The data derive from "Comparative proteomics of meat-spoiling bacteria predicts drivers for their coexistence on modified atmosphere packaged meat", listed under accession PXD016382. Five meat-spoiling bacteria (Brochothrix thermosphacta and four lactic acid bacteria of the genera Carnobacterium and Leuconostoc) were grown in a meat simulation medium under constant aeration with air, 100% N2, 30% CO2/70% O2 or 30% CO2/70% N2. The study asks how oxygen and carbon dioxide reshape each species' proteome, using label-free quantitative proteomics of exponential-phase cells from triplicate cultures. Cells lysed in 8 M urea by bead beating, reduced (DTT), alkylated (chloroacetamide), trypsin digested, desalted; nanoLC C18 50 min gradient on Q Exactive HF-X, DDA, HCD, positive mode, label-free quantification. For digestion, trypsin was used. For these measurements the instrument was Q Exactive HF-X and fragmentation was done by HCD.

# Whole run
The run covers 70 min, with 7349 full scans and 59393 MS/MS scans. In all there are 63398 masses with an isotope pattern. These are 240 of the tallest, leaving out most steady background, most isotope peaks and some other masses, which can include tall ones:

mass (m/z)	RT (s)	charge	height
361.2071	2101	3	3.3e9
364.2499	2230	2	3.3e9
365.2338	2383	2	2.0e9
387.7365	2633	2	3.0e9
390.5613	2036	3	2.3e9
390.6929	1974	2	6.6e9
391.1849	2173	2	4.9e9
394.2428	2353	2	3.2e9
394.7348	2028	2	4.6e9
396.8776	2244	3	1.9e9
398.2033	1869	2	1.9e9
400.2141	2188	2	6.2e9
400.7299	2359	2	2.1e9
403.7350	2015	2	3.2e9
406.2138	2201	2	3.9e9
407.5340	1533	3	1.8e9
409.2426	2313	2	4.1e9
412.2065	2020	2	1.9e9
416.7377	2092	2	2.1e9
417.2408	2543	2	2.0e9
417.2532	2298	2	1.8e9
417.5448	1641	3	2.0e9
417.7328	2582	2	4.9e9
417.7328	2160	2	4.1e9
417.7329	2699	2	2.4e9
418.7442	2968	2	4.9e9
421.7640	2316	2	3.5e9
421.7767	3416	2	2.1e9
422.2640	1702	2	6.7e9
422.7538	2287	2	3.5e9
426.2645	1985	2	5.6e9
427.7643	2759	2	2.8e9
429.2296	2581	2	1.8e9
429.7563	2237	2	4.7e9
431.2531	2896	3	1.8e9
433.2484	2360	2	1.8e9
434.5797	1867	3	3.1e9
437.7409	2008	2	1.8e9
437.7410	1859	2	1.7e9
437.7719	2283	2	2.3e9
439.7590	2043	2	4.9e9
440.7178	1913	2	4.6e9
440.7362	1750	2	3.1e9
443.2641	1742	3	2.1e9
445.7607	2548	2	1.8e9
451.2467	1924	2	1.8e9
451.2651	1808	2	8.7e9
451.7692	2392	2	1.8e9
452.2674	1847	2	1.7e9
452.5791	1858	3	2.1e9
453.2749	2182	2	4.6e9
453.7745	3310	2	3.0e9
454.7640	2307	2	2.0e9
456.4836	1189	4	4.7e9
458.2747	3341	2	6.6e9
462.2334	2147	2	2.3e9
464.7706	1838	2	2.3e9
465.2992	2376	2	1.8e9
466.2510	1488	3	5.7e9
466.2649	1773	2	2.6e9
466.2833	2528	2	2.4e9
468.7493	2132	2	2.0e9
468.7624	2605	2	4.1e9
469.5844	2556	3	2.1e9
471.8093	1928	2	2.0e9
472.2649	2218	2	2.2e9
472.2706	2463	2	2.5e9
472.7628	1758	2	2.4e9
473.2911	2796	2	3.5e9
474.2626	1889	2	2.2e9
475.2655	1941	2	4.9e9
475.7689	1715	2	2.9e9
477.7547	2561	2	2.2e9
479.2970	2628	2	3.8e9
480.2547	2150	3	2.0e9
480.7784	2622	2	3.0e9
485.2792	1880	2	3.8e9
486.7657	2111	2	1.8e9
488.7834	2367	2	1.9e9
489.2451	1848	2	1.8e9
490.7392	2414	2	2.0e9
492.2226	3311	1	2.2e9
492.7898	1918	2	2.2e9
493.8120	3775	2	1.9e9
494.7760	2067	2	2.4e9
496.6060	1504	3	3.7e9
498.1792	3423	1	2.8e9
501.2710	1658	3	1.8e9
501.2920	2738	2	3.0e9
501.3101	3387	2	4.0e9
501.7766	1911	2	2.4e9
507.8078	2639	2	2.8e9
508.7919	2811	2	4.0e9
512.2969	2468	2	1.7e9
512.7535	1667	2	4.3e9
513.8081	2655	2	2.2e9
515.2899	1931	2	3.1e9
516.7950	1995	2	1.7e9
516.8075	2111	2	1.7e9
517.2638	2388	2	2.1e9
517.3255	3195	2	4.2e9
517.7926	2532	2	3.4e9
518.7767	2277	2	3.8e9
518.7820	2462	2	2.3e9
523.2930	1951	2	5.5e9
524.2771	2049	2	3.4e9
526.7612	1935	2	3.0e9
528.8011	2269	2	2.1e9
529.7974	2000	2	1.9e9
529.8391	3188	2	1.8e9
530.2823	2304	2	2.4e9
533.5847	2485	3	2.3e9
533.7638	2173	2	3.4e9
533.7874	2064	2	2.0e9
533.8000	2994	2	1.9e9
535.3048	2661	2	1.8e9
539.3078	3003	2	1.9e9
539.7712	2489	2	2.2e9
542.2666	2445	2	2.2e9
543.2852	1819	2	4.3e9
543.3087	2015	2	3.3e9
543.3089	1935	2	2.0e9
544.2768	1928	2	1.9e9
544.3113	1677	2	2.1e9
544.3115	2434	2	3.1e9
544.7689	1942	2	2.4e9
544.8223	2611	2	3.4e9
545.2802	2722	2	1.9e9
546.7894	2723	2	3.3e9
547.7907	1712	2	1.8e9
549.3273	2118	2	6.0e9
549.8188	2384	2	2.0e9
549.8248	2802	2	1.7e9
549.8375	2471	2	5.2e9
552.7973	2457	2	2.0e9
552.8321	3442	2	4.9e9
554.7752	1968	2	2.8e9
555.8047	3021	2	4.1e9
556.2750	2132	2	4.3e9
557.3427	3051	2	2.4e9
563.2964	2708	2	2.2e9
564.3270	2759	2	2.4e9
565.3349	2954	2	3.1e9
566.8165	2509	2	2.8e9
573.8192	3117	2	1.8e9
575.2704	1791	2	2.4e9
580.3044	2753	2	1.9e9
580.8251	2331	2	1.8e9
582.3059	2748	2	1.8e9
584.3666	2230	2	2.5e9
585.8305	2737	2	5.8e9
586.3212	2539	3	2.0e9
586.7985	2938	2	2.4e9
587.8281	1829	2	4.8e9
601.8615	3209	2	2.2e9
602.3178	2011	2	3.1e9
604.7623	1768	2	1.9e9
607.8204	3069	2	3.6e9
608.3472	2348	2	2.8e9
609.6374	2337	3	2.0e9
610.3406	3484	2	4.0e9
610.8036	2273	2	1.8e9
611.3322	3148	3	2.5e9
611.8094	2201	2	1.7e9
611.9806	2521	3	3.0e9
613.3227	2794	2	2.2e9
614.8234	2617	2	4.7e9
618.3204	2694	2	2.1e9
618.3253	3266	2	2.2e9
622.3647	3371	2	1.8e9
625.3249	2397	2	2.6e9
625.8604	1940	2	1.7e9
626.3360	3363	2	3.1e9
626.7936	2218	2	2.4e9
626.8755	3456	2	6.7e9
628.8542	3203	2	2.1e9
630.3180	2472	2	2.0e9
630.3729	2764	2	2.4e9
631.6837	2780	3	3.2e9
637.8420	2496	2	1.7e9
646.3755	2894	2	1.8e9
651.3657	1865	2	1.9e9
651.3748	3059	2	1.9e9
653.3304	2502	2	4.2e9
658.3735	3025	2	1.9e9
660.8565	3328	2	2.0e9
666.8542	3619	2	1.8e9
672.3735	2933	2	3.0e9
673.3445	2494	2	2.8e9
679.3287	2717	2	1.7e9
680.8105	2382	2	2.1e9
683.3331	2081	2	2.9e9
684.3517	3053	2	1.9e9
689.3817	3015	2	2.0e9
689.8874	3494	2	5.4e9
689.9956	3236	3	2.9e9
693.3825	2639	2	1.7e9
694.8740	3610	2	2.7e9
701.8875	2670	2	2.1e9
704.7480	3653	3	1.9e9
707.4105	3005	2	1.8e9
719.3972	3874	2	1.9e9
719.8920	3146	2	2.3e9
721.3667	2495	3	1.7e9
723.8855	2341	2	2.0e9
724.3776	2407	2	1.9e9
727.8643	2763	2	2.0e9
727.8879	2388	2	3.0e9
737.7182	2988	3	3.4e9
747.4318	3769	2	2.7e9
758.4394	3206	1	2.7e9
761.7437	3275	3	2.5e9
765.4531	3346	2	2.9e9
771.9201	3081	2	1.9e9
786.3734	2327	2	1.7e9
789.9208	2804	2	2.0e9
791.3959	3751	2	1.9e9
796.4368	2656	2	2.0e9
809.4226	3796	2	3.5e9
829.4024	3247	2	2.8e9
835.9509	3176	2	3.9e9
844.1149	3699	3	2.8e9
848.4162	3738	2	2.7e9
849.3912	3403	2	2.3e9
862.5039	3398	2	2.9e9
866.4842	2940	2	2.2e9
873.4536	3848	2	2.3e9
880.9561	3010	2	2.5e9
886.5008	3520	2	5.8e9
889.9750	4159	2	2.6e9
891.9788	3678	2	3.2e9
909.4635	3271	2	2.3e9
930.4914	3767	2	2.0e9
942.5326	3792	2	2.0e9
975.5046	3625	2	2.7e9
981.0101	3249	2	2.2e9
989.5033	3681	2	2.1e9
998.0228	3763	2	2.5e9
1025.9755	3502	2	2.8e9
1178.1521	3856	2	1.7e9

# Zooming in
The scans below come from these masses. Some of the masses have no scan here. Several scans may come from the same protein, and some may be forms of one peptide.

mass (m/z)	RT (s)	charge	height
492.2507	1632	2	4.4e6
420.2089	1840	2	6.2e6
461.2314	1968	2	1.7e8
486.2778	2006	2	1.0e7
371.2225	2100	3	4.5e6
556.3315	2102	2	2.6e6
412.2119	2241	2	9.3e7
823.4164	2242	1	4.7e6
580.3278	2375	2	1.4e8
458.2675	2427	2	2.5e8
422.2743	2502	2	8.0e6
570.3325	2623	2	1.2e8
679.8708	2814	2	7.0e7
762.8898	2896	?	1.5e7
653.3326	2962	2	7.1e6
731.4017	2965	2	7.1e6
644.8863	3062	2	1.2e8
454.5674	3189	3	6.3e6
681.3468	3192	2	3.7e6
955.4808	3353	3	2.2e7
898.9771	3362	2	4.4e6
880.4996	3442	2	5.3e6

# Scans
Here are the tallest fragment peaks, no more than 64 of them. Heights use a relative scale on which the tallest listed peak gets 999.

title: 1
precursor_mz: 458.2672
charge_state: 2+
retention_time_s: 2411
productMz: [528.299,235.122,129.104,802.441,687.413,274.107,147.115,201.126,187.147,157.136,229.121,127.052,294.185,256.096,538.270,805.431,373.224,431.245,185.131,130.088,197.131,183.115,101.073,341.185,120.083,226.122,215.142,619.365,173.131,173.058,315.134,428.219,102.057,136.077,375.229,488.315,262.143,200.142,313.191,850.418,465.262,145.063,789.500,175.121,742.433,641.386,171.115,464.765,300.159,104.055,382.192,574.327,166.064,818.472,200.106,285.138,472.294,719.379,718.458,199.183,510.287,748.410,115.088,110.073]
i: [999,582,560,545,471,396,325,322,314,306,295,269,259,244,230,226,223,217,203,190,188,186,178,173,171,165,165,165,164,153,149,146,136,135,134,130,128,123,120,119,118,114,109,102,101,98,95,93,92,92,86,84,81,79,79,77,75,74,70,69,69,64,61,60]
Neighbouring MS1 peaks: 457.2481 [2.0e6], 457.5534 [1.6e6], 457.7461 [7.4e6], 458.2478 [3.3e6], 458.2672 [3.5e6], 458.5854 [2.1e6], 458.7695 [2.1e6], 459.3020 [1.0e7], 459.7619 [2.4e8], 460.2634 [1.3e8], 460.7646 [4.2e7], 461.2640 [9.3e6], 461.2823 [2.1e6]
Top hit: IDAQLLDK (confidence 99%)
Source protein: o-succinylbenzoate synthase (menC, A0A9Q3XVE0)
Peak assignments: Q immonium = 101.07; y1-H2O = 129.10; y1-NH3 = 130.09; y1 = 147.12; a2 = 201.13; b2 = 229.12; y2 = 262.14; b3 = 300.16; AQL internal = 313.19; DAQ internal = 315.13; y3 = 375.23; b4 = 428.22; y4 = 488.32; y6 = 687.41; y7 = 802.44

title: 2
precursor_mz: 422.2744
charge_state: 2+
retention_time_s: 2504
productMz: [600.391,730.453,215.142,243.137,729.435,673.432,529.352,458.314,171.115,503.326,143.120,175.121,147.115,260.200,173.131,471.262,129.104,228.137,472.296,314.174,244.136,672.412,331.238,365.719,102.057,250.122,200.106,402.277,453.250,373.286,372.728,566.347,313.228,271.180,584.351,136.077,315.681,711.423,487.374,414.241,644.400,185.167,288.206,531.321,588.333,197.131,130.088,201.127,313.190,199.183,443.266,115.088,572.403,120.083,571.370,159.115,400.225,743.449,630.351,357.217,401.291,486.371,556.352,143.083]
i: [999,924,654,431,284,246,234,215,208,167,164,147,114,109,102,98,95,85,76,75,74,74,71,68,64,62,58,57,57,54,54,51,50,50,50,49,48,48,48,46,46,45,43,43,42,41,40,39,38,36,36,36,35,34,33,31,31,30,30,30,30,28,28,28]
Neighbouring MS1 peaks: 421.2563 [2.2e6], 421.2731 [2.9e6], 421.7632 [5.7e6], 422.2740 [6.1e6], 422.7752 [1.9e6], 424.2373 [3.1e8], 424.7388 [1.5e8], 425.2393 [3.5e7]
Top hit: IGGITAALK (confidence 99%)
Source protein: o-succinylbenzoate synthase (menC, A0A9Q3XVE0)
Peak assignments: y1-H2O = 129.10; y1-NH3 = 130.09; a2 = 143.12; y1 = 147.12; b2 = 171.12; b3 = 228.14; y2 = 260.20; y3-H2O = 313.23; y3 = 331.24; y8-NH3^2 = 357.22; y4 = 402.28; y5 = 503.33; a7 = 556.35; b7 = 584.35; y7 = 673.43; y8 = 730.45

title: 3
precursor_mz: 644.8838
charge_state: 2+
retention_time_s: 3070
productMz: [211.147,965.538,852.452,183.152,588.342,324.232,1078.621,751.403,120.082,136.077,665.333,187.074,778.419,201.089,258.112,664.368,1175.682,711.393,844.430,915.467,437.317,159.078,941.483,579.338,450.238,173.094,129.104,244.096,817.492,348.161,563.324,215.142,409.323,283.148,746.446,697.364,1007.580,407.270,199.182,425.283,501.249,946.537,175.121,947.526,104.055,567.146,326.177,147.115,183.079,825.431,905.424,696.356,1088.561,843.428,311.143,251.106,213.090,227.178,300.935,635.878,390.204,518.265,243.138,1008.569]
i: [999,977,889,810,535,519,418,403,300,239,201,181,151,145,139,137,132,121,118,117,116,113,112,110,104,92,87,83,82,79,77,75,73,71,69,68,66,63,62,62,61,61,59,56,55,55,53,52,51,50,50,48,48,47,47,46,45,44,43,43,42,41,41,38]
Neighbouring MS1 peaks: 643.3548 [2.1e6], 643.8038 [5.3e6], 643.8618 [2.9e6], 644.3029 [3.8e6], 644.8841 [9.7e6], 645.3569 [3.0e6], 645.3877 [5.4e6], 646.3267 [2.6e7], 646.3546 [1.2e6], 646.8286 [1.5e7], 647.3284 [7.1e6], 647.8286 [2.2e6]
Top hit: IPILTSTLTSSR (confidence 99%)
Source protein: HPr kinase/phosphorylase (hprK, A0A9Q3XW63)
Peak assignments: y1 = 175.12; a2 = 183.15; IL-CO internal = 199.18; b2 = 211.15; LT internal = 215.14; IL internal = 227.18; b3 = 324.23; a4 = 409.32; PILT internal = 425.28; b4 = 437.32; y4 = 450.24; y5 = 563.32; y11-H2O^2 = 579.34; y11^2 = 588.34; p-H2O^2 = 635.88; y6 = 664.37; y7 = 751.40; y8 = 852.45; y9-H2O = 947.53; y9 = 965.54; y10 = 1078.62; y11 = 1175.68
Likely also present: EAFYIFQQDK/2 at m/z 644.82, with y1 = 147.12; b2 = 201.09; b3 = 348.16; y3 = 390.20; y4 = 518.27; y5 = 665.33; y6 = 778.42; y7 = 941.48; y8 = 1088.56

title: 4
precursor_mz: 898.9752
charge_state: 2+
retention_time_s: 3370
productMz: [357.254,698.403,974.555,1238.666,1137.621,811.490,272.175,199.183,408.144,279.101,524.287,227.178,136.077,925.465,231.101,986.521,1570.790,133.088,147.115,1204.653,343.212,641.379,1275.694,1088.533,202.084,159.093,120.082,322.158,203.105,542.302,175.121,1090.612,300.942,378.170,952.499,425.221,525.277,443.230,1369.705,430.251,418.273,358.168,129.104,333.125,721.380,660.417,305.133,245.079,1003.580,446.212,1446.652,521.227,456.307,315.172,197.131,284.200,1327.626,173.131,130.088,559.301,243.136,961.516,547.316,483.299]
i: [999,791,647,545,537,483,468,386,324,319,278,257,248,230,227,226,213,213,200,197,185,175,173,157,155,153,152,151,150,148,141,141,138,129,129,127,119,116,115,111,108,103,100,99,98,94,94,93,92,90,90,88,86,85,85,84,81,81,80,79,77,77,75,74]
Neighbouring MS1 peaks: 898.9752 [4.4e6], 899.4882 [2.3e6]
Top hit: ILSNMTYYLGGQLAPR (confidence 90%)
Source protein: HPr kinase/phosphorylase (hprK, A0A9Q3XW63)
Peak assignments: Y immonium = 136.08; y1 = 175.12; a2 = 199.18; SN internal = 202.08; b2 = 227.18; y2 = 272.18; LSN internal = 315.17; SNM internal = 333.13; y3 = 343.21; LSNM internal = 446.21; b5 = 559.30; y6 = 641.38; y7 = 698.40; y8 = 811.49; y9 = 974.56; y10 = 1137.62; y11 = 1238.67; y12 = 1369.71; y14 = 1570.79

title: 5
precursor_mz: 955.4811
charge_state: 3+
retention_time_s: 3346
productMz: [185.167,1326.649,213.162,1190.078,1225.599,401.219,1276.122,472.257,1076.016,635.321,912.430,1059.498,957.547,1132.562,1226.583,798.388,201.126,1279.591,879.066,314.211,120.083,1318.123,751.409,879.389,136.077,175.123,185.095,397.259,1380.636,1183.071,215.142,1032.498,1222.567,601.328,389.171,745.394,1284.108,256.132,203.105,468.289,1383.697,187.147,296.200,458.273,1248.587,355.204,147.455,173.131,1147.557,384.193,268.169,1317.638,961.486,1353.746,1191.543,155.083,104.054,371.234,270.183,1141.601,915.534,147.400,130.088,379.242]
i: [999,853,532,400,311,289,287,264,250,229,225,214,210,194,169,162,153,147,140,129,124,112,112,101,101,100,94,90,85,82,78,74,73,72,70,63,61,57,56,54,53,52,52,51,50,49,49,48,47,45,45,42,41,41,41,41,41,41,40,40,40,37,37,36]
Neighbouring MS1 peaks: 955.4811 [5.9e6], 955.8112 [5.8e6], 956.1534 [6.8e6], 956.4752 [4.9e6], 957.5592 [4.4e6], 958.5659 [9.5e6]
Top hit: VITTADISRPGLEMTGYFNYYAPER (confidence 99%)
Source protein: HPr kinase/phosphorylase (hprK, A0A9Q3XW63)
Peak assignments: M immonium = 104.05; F immonium = 120.08; Y immonium = 136.08; PG internal = 155.08; IS-CO internal = 173.13; y1 = 175.12; TT-H2O internal = 185.10; a2 = 185.17; IT-CO internal = 187.15; IS internal = 201.13; TT internal = 203.11; b2 = 213.16; IT internal = 215.14; PGL internal = 268.17; b3-H2O = 296.20; b3 = 314.21; y3-NH3 = 384.19; TTAD internal = 389.17; y3 = 401.22; b5-H2O = 468.29; y4 = 472.26; b6 = 601.33; y5 = 635.32; y6 = 798.39; y7 = 912.43; b9 = 957.55; y17^2 = 1032.50; y8 = 1059.50; y18^2 = 1076.02; y19^2 = 1132.56; y20^2 = 1190.08; y9 = 1222.57; y21^2 = 1225.60; y22^2 = 1276.12; y10 = 1279.59; y23-H2O^2 = 1317.64; y23-NH3^2 = 1318.12; y23^2 = 1326.65; b13 = 1353.75; y11 = 1380.64

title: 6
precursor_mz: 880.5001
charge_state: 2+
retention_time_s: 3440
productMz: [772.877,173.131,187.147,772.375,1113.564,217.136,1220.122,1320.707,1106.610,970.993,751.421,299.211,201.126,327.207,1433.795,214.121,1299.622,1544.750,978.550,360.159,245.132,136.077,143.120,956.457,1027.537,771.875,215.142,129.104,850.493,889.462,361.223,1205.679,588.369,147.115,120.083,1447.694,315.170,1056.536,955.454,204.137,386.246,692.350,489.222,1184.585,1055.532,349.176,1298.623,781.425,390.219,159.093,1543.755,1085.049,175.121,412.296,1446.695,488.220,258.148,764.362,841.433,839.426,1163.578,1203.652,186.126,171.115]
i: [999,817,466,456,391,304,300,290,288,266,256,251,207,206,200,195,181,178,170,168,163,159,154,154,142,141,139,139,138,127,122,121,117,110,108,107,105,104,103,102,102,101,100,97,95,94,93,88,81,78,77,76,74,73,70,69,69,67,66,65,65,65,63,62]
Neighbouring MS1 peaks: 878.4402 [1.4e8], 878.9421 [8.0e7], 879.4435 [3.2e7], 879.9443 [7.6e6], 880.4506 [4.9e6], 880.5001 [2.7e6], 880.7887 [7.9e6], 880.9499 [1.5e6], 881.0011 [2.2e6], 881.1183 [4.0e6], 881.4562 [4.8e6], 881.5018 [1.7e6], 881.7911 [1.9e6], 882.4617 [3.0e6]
Top hit: GVGIIDVQQVYGAVSVR (confidence 99%)
Source protein: HPr kinase/phosphorylase (hprK, A0A9Q3XW63)
Peak assignments: a2 = 129.10; Y immonium = 136.08; y1 = 175.12; a3 = 186.13; b3 = 214.12; AVS internal = 258.15; a4 = 299.21; GAVS internal = 315.17; b4 = 327.21; y3 = 361.22; y7 = 751.42; y8 = 850.49; y9 = 978.55; y10 = 1106.61; y11 = 1205.68; y12 = 1320.71; y13 = 1433.80

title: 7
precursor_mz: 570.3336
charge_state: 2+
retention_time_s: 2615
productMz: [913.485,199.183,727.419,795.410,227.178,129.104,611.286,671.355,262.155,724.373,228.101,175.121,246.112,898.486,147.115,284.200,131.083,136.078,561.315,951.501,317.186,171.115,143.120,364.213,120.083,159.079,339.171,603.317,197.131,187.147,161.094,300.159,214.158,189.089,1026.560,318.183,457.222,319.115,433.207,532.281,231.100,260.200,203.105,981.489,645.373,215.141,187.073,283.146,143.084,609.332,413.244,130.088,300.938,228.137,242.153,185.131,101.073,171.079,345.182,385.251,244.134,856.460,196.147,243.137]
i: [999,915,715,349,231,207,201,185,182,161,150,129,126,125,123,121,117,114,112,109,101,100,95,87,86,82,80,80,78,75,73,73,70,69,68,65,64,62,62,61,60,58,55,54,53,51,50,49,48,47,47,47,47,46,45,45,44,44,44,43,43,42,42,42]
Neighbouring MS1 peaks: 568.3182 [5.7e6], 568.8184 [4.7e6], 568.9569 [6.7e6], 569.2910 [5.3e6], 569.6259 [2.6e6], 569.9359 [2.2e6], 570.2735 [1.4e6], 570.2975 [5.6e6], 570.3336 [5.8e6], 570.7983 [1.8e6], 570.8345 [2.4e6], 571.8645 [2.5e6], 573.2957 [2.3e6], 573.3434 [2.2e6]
Top hit: LIGEPNEVLR (confidence 99%)
Source protein: HPr kinase/phosphorylase (hprK, A0A9Q3XW63)
Peak assignments: IG-CO internal = 143.12; GE-CO internal = 159.08; IG internal = 171.12; y1 = 175.12; GE internal = 187.07; a2 = 199.18; b2 = 227.18; b3 = 284.20; IGE internal = 300.16; y6^2 = 364.21; a4 = 385.25; b4 = 413.24; y6 = 727.42; y7 = 856.46; y8 = 913.49
Likely also present: TSGVAISFDSR/2 at m/z 570.30, with b2 = 189.09; b3 = 246.11; y2 = 262.16; b4 = 345.18; y5 = 611.29; y6 = 724.37; y7 = 795.41; y9 = 951.50

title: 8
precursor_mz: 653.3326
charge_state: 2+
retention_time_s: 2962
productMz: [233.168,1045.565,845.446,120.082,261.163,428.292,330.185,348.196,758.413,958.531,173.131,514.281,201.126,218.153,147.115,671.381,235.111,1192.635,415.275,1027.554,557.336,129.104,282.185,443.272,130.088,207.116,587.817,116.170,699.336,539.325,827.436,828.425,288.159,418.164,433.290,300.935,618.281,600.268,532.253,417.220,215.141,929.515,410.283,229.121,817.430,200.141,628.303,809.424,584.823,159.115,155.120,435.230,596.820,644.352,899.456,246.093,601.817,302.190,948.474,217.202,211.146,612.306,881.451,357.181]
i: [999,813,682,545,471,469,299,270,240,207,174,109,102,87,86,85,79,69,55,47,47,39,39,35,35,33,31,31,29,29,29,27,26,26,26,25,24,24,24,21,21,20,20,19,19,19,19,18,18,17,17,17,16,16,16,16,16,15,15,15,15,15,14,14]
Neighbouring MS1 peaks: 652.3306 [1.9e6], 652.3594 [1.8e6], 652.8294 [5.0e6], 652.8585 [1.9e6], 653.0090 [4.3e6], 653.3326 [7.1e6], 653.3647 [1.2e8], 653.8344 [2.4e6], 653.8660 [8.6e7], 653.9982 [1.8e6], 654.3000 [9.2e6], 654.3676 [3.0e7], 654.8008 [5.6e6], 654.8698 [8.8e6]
Top hit: no confident match

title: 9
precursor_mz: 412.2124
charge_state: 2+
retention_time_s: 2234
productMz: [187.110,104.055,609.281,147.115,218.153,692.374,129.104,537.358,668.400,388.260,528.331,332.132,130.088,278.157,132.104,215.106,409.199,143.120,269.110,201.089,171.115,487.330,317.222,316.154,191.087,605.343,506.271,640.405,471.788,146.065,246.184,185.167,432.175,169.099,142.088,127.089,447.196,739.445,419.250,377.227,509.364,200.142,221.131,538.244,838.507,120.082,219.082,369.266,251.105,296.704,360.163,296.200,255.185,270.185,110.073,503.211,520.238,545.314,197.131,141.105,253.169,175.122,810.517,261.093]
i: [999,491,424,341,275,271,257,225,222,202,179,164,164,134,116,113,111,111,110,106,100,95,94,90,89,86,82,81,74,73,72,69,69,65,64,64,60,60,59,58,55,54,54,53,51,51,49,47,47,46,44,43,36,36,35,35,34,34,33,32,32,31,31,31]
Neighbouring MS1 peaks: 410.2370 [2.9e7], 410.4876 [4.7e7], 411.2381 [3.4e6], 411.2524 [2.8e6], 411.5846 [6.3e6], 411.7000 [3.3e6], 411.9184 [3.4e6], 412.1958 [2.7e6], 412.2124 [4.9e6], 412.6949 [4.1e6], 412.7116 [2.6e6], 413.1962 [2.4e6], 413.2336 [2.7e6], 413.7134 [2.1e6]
Top hit: MSVEMVK (confidence 99%)
Source protein: HPr kinase/phosphorylase (hprK, A0A9Q3XW63)
Peak assignments: M immonium = 104.06; y1-H2O = 129.10; y1-NH3 = 130.09; y1 = 147.12; a2 = 191.09; b2 = 219.08; y2 = 246.18; SVE internal = 316.15; VEM internal = 360.16; y3 = 377.23; b4 = 447.20; y4 = 506.27; y5 = 605.34; y6 = 692.37

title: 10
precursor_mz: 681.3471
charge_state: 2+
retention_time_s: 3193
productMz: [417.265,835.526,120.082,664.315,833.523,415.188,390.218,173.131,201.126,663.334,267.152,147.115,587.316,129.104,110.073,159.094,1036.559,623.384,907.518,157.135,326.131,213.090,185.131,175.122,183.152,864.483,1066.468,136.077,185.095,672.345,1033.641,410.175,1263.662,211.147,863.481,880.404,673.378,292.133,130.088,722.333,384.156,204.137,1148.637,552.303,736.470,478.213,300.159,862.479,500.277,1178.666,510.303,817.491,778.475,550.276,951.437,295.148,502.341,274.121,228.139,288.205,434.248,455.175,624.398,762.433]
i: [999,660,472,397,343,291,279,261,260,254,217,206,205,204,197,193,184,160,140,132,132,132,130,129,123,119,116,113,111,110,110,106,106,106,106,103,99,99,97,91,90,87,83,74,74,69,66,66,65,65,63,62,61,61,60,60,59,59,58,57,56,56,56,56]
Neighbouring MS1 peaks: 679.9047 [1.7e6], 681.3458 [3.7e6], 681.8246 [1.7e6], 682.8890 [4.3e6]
Top hit: MGHEELLMVFR (confidence 99%)
Source protein: HPr kinase/phosphorylase (hprK, A0A9Q3XW63)
Peak assignments: H immonium = 110.07; F immonium = 120.08; y1 = 175.12; b3 = 326.13; b4 = 455.18; y4 = 552.30; y9^2 = 587.32; p-H2O^2 = 672.35; y6 = 778.48; y7 = 907.52; y8 = 1036.56

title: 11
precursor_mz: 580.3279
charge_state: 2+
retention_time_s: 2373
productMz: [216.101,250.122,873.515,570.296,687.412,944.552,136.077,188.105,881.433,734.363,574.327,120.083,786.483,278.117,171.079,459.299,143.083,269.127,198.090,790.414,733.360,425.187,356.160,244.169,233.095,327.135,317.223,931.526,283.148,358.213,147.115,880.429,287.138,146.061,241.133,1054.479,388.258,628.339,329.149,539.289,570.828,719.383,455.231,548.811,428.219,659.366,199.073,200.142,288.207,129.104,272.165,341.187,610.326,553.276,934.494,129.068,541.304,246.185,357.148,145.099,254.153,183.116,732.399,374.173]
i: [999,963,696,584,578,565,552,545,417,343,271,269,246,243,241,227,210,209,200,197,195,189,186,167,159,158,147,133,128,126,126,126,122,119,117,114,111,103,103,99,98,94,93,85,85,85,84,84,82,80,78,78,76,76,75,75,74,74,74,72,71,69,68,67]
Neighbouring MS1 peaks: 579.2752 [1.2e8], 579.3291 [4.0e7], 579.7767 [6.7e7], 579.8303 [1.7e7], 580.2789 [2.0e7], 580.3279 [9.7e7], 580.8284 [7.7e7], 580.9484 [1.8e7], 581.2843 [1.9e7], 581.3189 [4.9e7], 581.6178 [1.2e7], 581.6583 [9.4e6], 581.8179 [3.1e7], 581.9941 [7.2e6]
Top hit: NTASVIDAAAVK (confidence 99%)
Source protein: HPr kinase/phosphorylase (hprK, A0A9Q3XW63)
Peak assignments: y1-H2O = 129.10; AA internal = 143.08; y1 = 147.12; a2 = 188.11; b2-H2O = 198.09; b2-NH3 = 199.07; b2 = 216.10; y2 = 246.19; b3-H2O = 269.13; b3 = 287.14; y3 = 317.22; DAAA internal = 329.15; b4-H2O = 356.16; b4-NH3 = 357.15; b4 = 374.17; y4 = 388.26; b5-H2O = 455.23; y5 = 459.30; y6 = 574.33; y7 = 687.41; y8 = 786.48; y9 = 873.52; y10 = 944.55

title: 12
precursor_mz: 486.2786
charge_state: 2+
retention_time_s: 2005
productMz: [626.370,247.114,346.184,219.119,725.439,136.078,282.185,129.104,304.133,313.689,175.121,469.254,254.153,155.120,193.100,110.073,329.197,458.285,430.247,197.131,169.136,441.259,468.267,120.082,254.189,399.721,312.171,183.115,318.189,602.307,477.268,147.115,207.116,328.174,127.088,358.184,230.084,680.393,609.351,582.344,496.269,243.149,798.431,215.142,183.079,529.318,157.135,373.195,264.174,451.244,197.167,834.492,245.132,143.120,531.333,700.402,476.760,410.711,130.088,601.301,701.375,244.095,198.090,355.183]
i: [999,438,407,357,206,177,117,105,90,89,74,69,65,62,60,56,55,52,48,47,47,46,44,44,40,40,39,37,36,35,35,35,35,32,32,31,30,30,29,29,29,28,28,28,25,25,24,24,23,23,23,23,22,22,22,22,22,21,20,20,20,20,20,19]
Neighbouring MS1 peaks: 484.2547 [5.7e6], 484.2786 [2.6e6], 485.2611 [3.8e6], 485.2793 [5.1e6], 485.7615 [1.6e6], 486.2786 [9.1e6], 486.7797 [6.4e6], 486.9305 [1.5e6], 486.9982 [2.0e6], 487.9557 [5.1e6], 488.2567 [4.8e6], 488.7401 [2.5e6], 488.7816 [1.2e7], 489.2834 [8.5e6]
Top hit: M[Oxidation]VVPVTPGR (confidence 99%)
Source protein: HPr kinase/phosphorylase (hprK, A0A9Q3XW63)
Peak assignments: VP-CO internal = 169.14; y1 = 175.12; b2-CH4SO = 183.12; VP internal = 197.13; y4-NH3^2 = 207.12; a2 = 219.12; b2 = 247.11; b3-CH4SO = 282.19; y3-NH3 = 312.17; y6^2 = 313.69; a3 = 318.19; b3-H2O = 328.17; y3 = 329.20; b3 = 346.18; y4 = 430.25; p-H2O^2 = 477.27; y5 = 529.32; y6 = 626.37; y7 = 725.44

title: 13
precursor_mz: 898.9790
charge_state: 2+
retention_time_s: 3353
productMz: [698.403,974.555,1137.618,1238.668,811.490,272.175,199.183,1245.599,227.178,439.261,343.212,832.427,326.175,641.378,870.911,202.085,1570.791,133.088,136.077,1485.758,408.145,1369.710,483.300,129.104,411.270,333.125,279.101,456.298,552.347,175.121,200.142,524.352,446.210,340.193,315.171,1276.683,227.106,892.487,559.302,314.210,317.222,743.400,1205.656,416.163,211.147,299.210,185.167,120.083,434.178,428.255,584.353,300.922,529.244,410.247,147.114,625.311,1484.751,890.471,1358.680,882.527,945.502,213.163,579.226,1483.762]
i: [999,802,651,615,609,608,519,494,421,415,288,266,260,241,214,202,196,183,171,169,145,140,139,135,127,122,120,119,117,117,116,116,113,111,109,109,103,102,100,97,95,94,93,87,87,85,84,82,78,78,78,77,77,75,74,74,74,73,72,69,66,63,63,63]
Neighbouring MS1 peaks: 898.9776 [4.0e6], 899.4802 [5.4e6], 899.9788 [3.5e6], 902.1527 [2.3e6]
Same precursor as scan 4 and at about the same time. Shared peaks include that scan's y6, y7, y8, y9, y10, y11, y12 and y14.
Top hit: ILSNMTYYLGGQLAPR (confidence 90%)
Source protein: HPr kinase/phosphorylase (hprK, A0A9Q3XW63)
Peak assignments: Y immonium = 136.08; y1 = 175.12; a2 = 199.18; SN internal = 202.09; b2 = 227.18; y2 = 272.18; b3 = 314.21; LSN internal = 315.17; SNM internal = 333.13; y3 = 343.21; b4-H2O = 410.25; b4 = 428.26; SNMT internal = 434.18; LSNM internal = 446.21; y4 = 456.30; b5 = 559.30; y5 = 584.35; y6 = 641.38; y7 = 698.40; y8 = 811.49; p-NH3^2 = 890.47; y9 = 974.56; y10 = 1137.62; y11 = 1238.67; y12 = 1369.71; y13 = 1483.76; y14 = 1570.79

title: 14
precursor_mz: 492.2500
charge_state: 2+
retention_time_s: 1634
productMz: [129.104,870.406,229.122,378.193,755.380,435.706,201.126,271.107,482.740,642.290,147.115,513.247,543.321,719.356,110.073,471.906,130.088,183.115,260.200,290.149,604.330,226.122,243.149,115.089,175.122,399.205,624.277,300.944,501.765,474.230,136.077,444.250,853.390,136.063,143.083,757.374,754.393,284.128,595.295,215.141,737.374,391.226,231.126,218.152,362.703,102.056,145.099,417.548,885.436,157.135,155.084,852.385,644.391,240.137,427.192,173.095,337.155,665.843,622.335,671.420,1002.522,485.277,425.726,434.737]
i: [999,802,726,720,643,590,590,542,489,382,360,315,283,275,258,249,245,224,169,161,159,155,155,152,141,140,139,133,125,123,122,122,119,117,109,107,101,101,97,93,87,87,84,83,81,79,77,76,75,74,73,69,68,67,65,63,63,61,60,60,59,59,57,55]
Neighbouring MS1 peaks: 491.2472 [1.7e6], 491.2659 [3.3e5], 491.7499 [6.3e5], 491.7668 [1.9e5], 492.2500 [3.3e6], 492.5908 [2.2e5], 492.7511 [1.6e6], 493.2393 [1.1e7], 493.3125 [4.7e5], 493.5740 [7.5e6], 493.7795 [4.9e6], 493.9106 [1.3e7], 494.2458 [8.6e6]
Top hit: IDLENKHD (confidence 99%)
Source protein: HPr kinase/phosphorylase (hprK, A0A9Q3XW63)
Peak assignments: E immonium = 102.06; H immonium = 110.07; a2 = 201.13; b2 = 229.12; NK internal = 243.15; y2 = 271.11; y6^2 = 378.19; y3 = 399.21; b7^2 = 425.73; y7-NH3^2 = 427.19; y7^2 = 435.71; LENK internal = 485.28; y4 = 513.25; y5-H2O = 624.28; y5 = 642.29; y6-H2O = 737.37; y6 = 755.38; y7 = 870.41

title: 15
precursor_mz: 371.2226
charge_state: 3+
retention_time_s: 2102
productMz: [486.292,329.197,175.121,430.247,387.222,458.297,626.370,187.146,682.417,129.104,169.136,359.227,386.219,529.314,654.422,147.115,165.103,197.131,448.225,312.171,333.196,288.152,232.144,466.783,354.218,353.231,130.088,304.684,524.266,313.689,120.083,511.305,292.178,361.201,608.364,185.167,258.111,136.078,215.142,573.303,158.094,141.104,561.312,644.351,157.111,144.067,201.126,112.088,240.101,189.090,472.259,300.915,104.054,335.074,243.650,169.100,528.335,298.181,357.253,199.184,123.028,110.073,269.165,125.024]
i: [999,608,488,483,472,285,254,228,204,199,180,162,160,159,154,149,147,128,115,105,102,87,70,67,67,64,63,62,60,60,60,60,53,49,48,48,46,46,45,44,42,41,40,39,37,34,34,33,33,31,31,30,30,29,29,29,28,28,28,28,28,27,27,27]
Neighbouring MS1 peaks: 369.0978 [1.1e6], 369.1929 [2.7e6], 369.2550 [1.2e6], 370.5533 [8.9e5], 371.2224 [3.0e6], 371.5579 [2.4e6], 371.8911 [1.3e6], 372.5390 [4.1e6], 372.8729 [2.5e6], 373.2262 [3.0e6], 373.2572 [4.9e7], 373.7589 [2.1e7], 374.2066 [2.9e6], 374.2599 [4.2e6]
Compared with scan 12, the neutral mass is about 140.10 Da heavier. Shared peaks include that scan's y1, y3, y4, y5, y6 and y6^2. Moved by the same mass: scan 12's b2 to 387.22 (b3 here), b3 to 486.29 (b4 here).
Top hit: RMVVPVTPGR (confidence 99%)
Source protein: HPr kinase/phosphorylase (hprK, A0A9Q3XW63)
Peak assignments: M immonium = 104.05; R-NH3 immonium = 112.09; y1-H2O = 157.11; y1-NH3 = 158.09; y3^2 = 165.10; VP-CO internal = 169.14; y1 = 175.12; VP internal = 197.13; VT internal = 201.13; y2 = 232.14; b4^2 = 243.65; b2 = 288.15; b5^2 = 292.18; PVT internal = 298.18; y6-H2O^2 = 304.68; y3-NH3 = 312.17; y6^2 = 313.69; y3 = 329.20; b6-NH3^2 = 333.20; y7-H2O^2 = 354.22; a3 = 359.23; b3 = 387.22; y4 = 430.25; a4 = 458.30; b4 = 486.29; y5-H2O = 511.31; y5 = 529.31; y6-H2O = 608.36; y6 = 626.37; a6 = 654.42; b6 = 682.42

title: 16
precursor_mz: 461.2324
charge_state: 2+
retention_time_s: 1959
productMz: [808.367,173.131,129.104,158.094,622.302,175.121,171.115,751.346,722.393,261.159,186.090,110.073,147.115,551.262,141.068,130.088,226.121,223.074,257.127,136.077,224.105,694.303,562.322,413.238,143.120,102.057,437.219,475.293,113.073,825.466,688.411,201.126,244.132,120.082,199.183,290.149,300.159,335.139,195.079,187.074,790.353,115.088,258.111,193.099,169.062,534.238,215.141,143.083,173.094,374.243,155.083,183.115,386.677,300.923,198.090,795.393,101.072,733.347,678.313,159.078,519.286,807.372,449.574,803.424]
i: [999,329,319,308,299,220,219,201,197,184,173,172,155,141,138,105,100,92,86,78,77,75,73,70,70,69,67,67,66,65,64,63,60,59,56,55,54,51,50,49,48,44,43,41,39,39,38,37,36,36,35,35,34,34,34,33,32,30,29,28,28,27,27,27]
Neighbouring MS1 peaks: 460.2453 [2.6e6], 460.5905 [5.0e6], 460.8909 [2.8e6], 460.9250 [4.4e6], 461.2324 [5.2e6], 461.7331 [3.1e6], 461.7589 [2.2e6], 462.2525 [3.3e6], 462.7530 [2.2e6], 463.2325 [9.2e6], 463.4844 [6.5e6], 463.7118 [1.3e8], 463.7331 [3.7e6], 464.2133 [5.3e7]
Top hit: IGEANFDR (confidence 99%)
Source protein: HPr kinase/phosphorylase (hprK, A0A9Q3XW63)
Peak assignments: E immonium = 102.06; F immonium = 120.08; a2 = 143.12; y1-NH3 = 158.09; GE-CO internal = 159.08; GE-H2O internal = 169.06; b2 = 171.12; y1 = 175.12; GE internal = 187.07; GEA internal = 258.11; y2 = 290.15; b3 = 300.16; y3 = 437.22; y4-NH3 = 534.24; y4 = 551.26; y5 = 622.30; y6 = 751.35; y7-H2O = 790.35; y7 = 808.37
Likely also present: NAAANLHNVTINK/3 at m/z 460.59, with y1 = 147.12; b2 = 186.09; b3 = 257.13; y2 = 261.16; y3 = 374.24; y4 = 475.29; y6 = 688.41; y7 = 825.47

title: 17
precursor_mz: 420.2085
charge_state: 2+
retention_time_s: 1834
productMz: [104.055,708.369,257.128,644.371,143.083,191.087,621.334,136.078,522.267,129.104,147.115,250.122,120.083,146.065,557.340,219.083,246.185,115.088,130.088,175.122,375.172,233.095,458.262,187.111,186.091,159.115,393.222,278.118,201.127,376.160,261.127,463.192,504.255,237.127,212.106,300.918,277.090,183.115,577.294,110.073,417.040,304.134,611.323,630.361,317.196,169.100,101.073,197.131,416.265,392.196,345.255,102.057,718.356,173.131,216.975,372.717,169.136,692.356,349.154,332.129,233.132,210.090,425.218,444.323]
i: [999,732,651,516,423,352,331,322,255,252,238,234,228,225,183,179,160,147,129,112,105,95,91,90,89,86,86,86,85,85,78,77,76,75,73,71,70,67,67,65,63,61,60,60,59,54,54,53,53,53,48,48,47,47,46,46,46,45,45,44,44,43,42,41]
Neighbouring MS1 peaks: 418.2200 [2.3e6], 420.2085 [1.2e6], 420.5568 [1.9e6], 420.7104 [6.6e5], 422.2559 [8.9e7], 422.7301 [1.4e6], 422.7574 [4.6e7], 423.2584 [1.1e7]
Compared with scan 9, this peptide measures about 15.99 Da heavier. The peaks in common include scan 9's b2, y1 and y2. Moved by the same mass: that scan's y3 to 393.22, y4 to 522.27, y5 to 621.33, y6 to 708.37.
Top hit: MSVEM[Oxidation]VK (confidence 99%)
Source protein: HPr kinase/phosphorylase (hprK, A0A9Q3XW63)
Peak assignments: E immonium = 102.06; M immonium = 104.06; y1-H2O = 129.10; y1-NH3 = 130.09; y1 = 147.12; a2 = 191.09; b2 = 219.08; y2 = 246.19; VEM[Oxidation] internal = 376.16; y3 = 393.22; SVEM[Oxidation] internal = 463.19; y4-H2O = 504.26; y4 = 522.27; y5-CH4SO = 557.34; y5 = 621.33; y6-CH4SO = 644.37; y6 = 708.37

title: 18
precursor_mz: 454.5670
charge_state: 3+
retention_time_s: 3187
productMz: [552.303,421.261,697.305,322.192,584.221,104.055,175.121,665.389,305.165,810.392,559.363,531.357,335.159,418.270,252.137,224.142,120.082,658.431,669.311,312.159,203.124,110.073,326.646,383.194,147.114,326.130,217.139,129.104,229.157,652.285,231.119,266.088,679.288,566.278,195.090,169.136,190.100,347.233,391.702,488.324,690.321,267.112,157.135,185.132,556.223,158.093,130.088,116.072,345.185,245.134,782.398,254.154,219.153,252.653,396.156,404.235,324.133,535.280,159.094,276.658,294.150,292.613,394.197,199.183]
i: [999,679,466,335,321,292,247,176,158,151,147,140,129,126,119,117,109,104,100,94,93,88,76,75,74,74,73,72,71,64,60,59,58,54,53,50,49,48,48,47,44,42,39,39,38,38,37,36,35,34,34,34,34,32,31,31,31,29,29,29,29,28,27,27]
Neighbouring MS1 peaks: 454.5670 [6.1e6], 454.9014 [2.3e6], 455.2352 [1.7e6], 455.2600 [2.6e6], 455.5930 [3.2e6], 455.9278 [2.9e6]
Same neutral mass as scan 10, at another charge and at about the same time. Recurring here: scan 10's b3, y1 and y4.
Top hit: MGHEELLMVFR (confidence 99%)
Source protein: HPr kinase/phosphorylase (hprK, A0A9Q3XW63)
Peak assignments: M immonium = 104.06; H immonium = 110.07; F immonium = 120.08; y1-NH3 = 158.09; y1 = 175.12; GH internal = 195.09; MV-CO internal = 203.12; LM-CO internal = 217.14; MV internal = 231.12; LM internal = 245.13; HE internal = 267.11; y4^2 = 276.66; b5^2 = 292.61; y2-NH3 = 305.17; y2 = 322.19; GHE internal = 324.13; b3 = 326.13; HEE internal = 396.16; y3-NH3 = 404.24; y3 = 421.26; y4-NH3 = 535.28; y4 = 552.30; a5 = 556.22; b5 = 584.22; y5 = 665.39; a6 = 669.31; b6-H2O = 679.29; b6 = 697.31; a7 = 782.40; b7 = 810.39

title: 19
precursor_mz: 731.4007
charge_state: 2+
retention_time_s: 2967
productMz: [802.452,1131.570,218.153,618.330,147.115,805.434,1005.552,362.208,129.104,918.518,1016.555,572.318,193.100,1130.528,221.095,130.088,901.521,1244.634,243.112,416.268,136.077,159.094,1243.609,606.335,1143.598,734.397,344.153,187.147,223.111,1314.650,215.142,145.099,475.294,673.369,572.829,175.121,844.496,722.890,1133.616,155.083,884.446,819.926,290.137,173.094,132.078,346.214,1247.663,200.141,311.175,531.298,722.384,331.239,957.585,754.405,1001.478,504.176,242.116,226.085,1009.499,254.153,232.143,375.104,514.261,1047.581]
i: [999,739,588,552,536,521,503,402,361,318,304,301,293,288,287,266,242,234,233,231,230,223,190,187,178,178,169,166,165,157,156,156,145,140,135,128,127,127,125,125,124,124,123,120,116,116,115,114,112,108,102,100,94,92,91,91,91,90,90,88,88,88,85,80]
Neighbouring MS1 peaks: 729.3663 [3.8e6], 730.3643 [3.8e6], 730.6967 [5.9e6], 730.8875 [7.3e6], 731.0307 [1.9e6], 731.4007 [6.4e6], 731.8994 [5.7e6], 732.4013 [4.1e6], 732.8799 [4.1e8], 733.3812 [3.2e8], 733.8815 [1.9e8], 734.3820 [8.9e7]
Top hit: LTNQSLAQMIGGTK (confidence 99%)
Source protein: o-succinylbenzoate synthase (menC, A0A9Q3XVE0)
Peak assignments: y1-H2O = 129.10; y1-NH3 = 130.09; y1 = 147.12; a2 = 187.15; b2 = 215.14; b3-H2O = 311.18; y4 = 362.21; y5 = 475.29; y6 = 606.34; p-NH3^2 = 722.89; y7 = 734.40; y8 = 805.43; y9 = 918.52; y10 = 1005.55; y11 = 1133.62; y12 = 1247.66
Likely also present: DSDWILRDEIAK/2 at m/z 730.88, with y2 = 218.15; y3 = 331.24; b4 = 504.18; y7 = 844.50; y8 = 957.59; b8 = 1001.48; b9 = 1130.53; b10 = 1243.61; b11 = 1314.65

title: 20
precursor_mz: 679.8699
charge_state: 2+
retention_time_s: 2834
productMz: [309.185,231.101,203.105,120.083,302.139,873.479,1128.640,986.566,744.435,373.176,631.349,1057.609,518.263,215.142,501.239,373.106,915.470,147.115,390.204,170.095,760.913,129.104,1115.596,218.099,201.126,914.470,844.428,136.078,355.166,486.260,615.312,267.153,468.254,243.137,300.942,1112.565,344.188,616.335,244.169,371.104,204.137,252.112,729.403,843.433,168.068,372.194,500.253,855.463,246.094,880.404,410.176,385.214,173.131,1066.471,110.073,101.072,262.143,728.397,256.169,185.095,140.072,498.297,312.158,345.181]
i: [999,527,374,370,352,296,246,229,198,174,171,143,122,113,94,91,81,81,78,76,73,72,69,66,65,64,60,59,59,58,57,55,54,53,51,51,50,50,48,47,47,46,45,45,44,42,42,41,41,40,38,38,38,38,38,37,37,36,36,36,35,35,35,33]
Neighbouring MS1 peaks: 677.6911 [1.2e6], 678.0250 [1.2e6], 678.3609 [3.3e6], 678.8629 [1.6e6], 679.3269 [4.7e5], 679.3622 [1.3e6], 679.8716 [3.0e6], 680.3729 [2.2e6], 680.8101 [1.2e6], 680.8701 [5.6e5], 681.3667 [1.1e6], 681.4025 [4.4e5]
Top hit: TEAALELIQQDK (confidence 99%)
Source protein: HPr kinase/phosphorylase (hprK, A0A9Q3XW63)
Peak assignments: Q immonium = 101.07; y1-H2O = 129.10; y1 = 147.12; a2 = 203.11; LE-CO internal = 215.14; b2 = 231.10; LE internal = 243.14; AAL internal = 256.17; y2 = 262.14; b3 = 302.14; a4 = 345.18; b4-H2O = 355.17; y3-H2O = 372.19; b4 = 373.18; EAAL internal = 385.21; y3 = 390.20; b5-H2O = 468.25; b5 = 486.26; y4-H2O = 500.25; y4-NH3 = 501.24; y4 = 518.26; b6 = 615.31; y5 = 631.35; b7 = 728.40; y6 = 744.44; y7-H2O = 855.46; y7 = 873.48; y8 = 986.57; y9 = 1057.61; y10 = 1128.64

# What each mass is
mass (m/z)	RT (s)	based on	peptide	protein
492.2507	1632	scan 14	IDLENKHD	hprK
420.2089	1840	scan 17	MSVEM[Oxidation]VK	hprK
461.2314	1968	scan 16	IGEANFDR	hprK
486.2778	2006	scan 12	M[Oxidation]VVPVTPGR	hprK
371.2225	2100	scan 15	RMVVPVTPGR	hprK
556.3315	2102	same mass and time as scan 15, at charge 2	RMVVPVTPGR	hprK
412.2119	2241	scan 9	MSVEMVK	hprK
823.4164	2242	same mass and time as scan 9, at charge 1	MSVEMVK	hprK
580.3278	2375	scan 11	NTASVIDAAAVK	hprK
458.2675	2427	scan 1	IDAQLLDK	menC
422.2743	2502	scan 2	IGGITAALK	menC
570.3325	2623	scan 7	LIGEPNEVLR	hprK
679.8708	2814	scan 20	TEAALELIQQDK	hprK
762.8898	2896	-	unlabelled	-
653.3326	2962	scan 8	unlabelled	-
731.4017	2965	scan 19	LTNQSLAQMIGGTK	menC
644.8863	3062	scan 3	IPILTSTLTSSR	hprK
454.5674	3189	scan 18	MGHEELLMVFR	hprK
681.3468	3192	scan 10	MGHEELLMVFR	hprK
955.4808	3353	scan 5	VITTADISRPGLEMTGYFNYYAPER	hprK
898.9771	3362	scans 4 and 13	ILSNMTYYLGGQLAPR	hprK
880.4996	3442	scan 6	GVGIIDVQQVYGAVSVR	hprK

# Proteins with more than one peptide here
- Scans 1, 2 and 19: 3 peptides of o-succinylbenzoate synthase (menC, A0A9Q3XVE0). These scans cover residues 122-135, 168-175 and 270-278 of its 362 residues.
- Scans 3, 4, 5, 6, 7, 9, 10, 11, 12, 13, 14, 15, 16, 17, 18 and 20: 13 peptides of HPr kinase/phosphorylase (hprK, A0A9Q3XW63). These scans cover residues 29-53, 68-78, 109-136, 162-173, 192-201, 208-224, 240-247, 264-285, 303-309 and 313-320 of its 320 residues.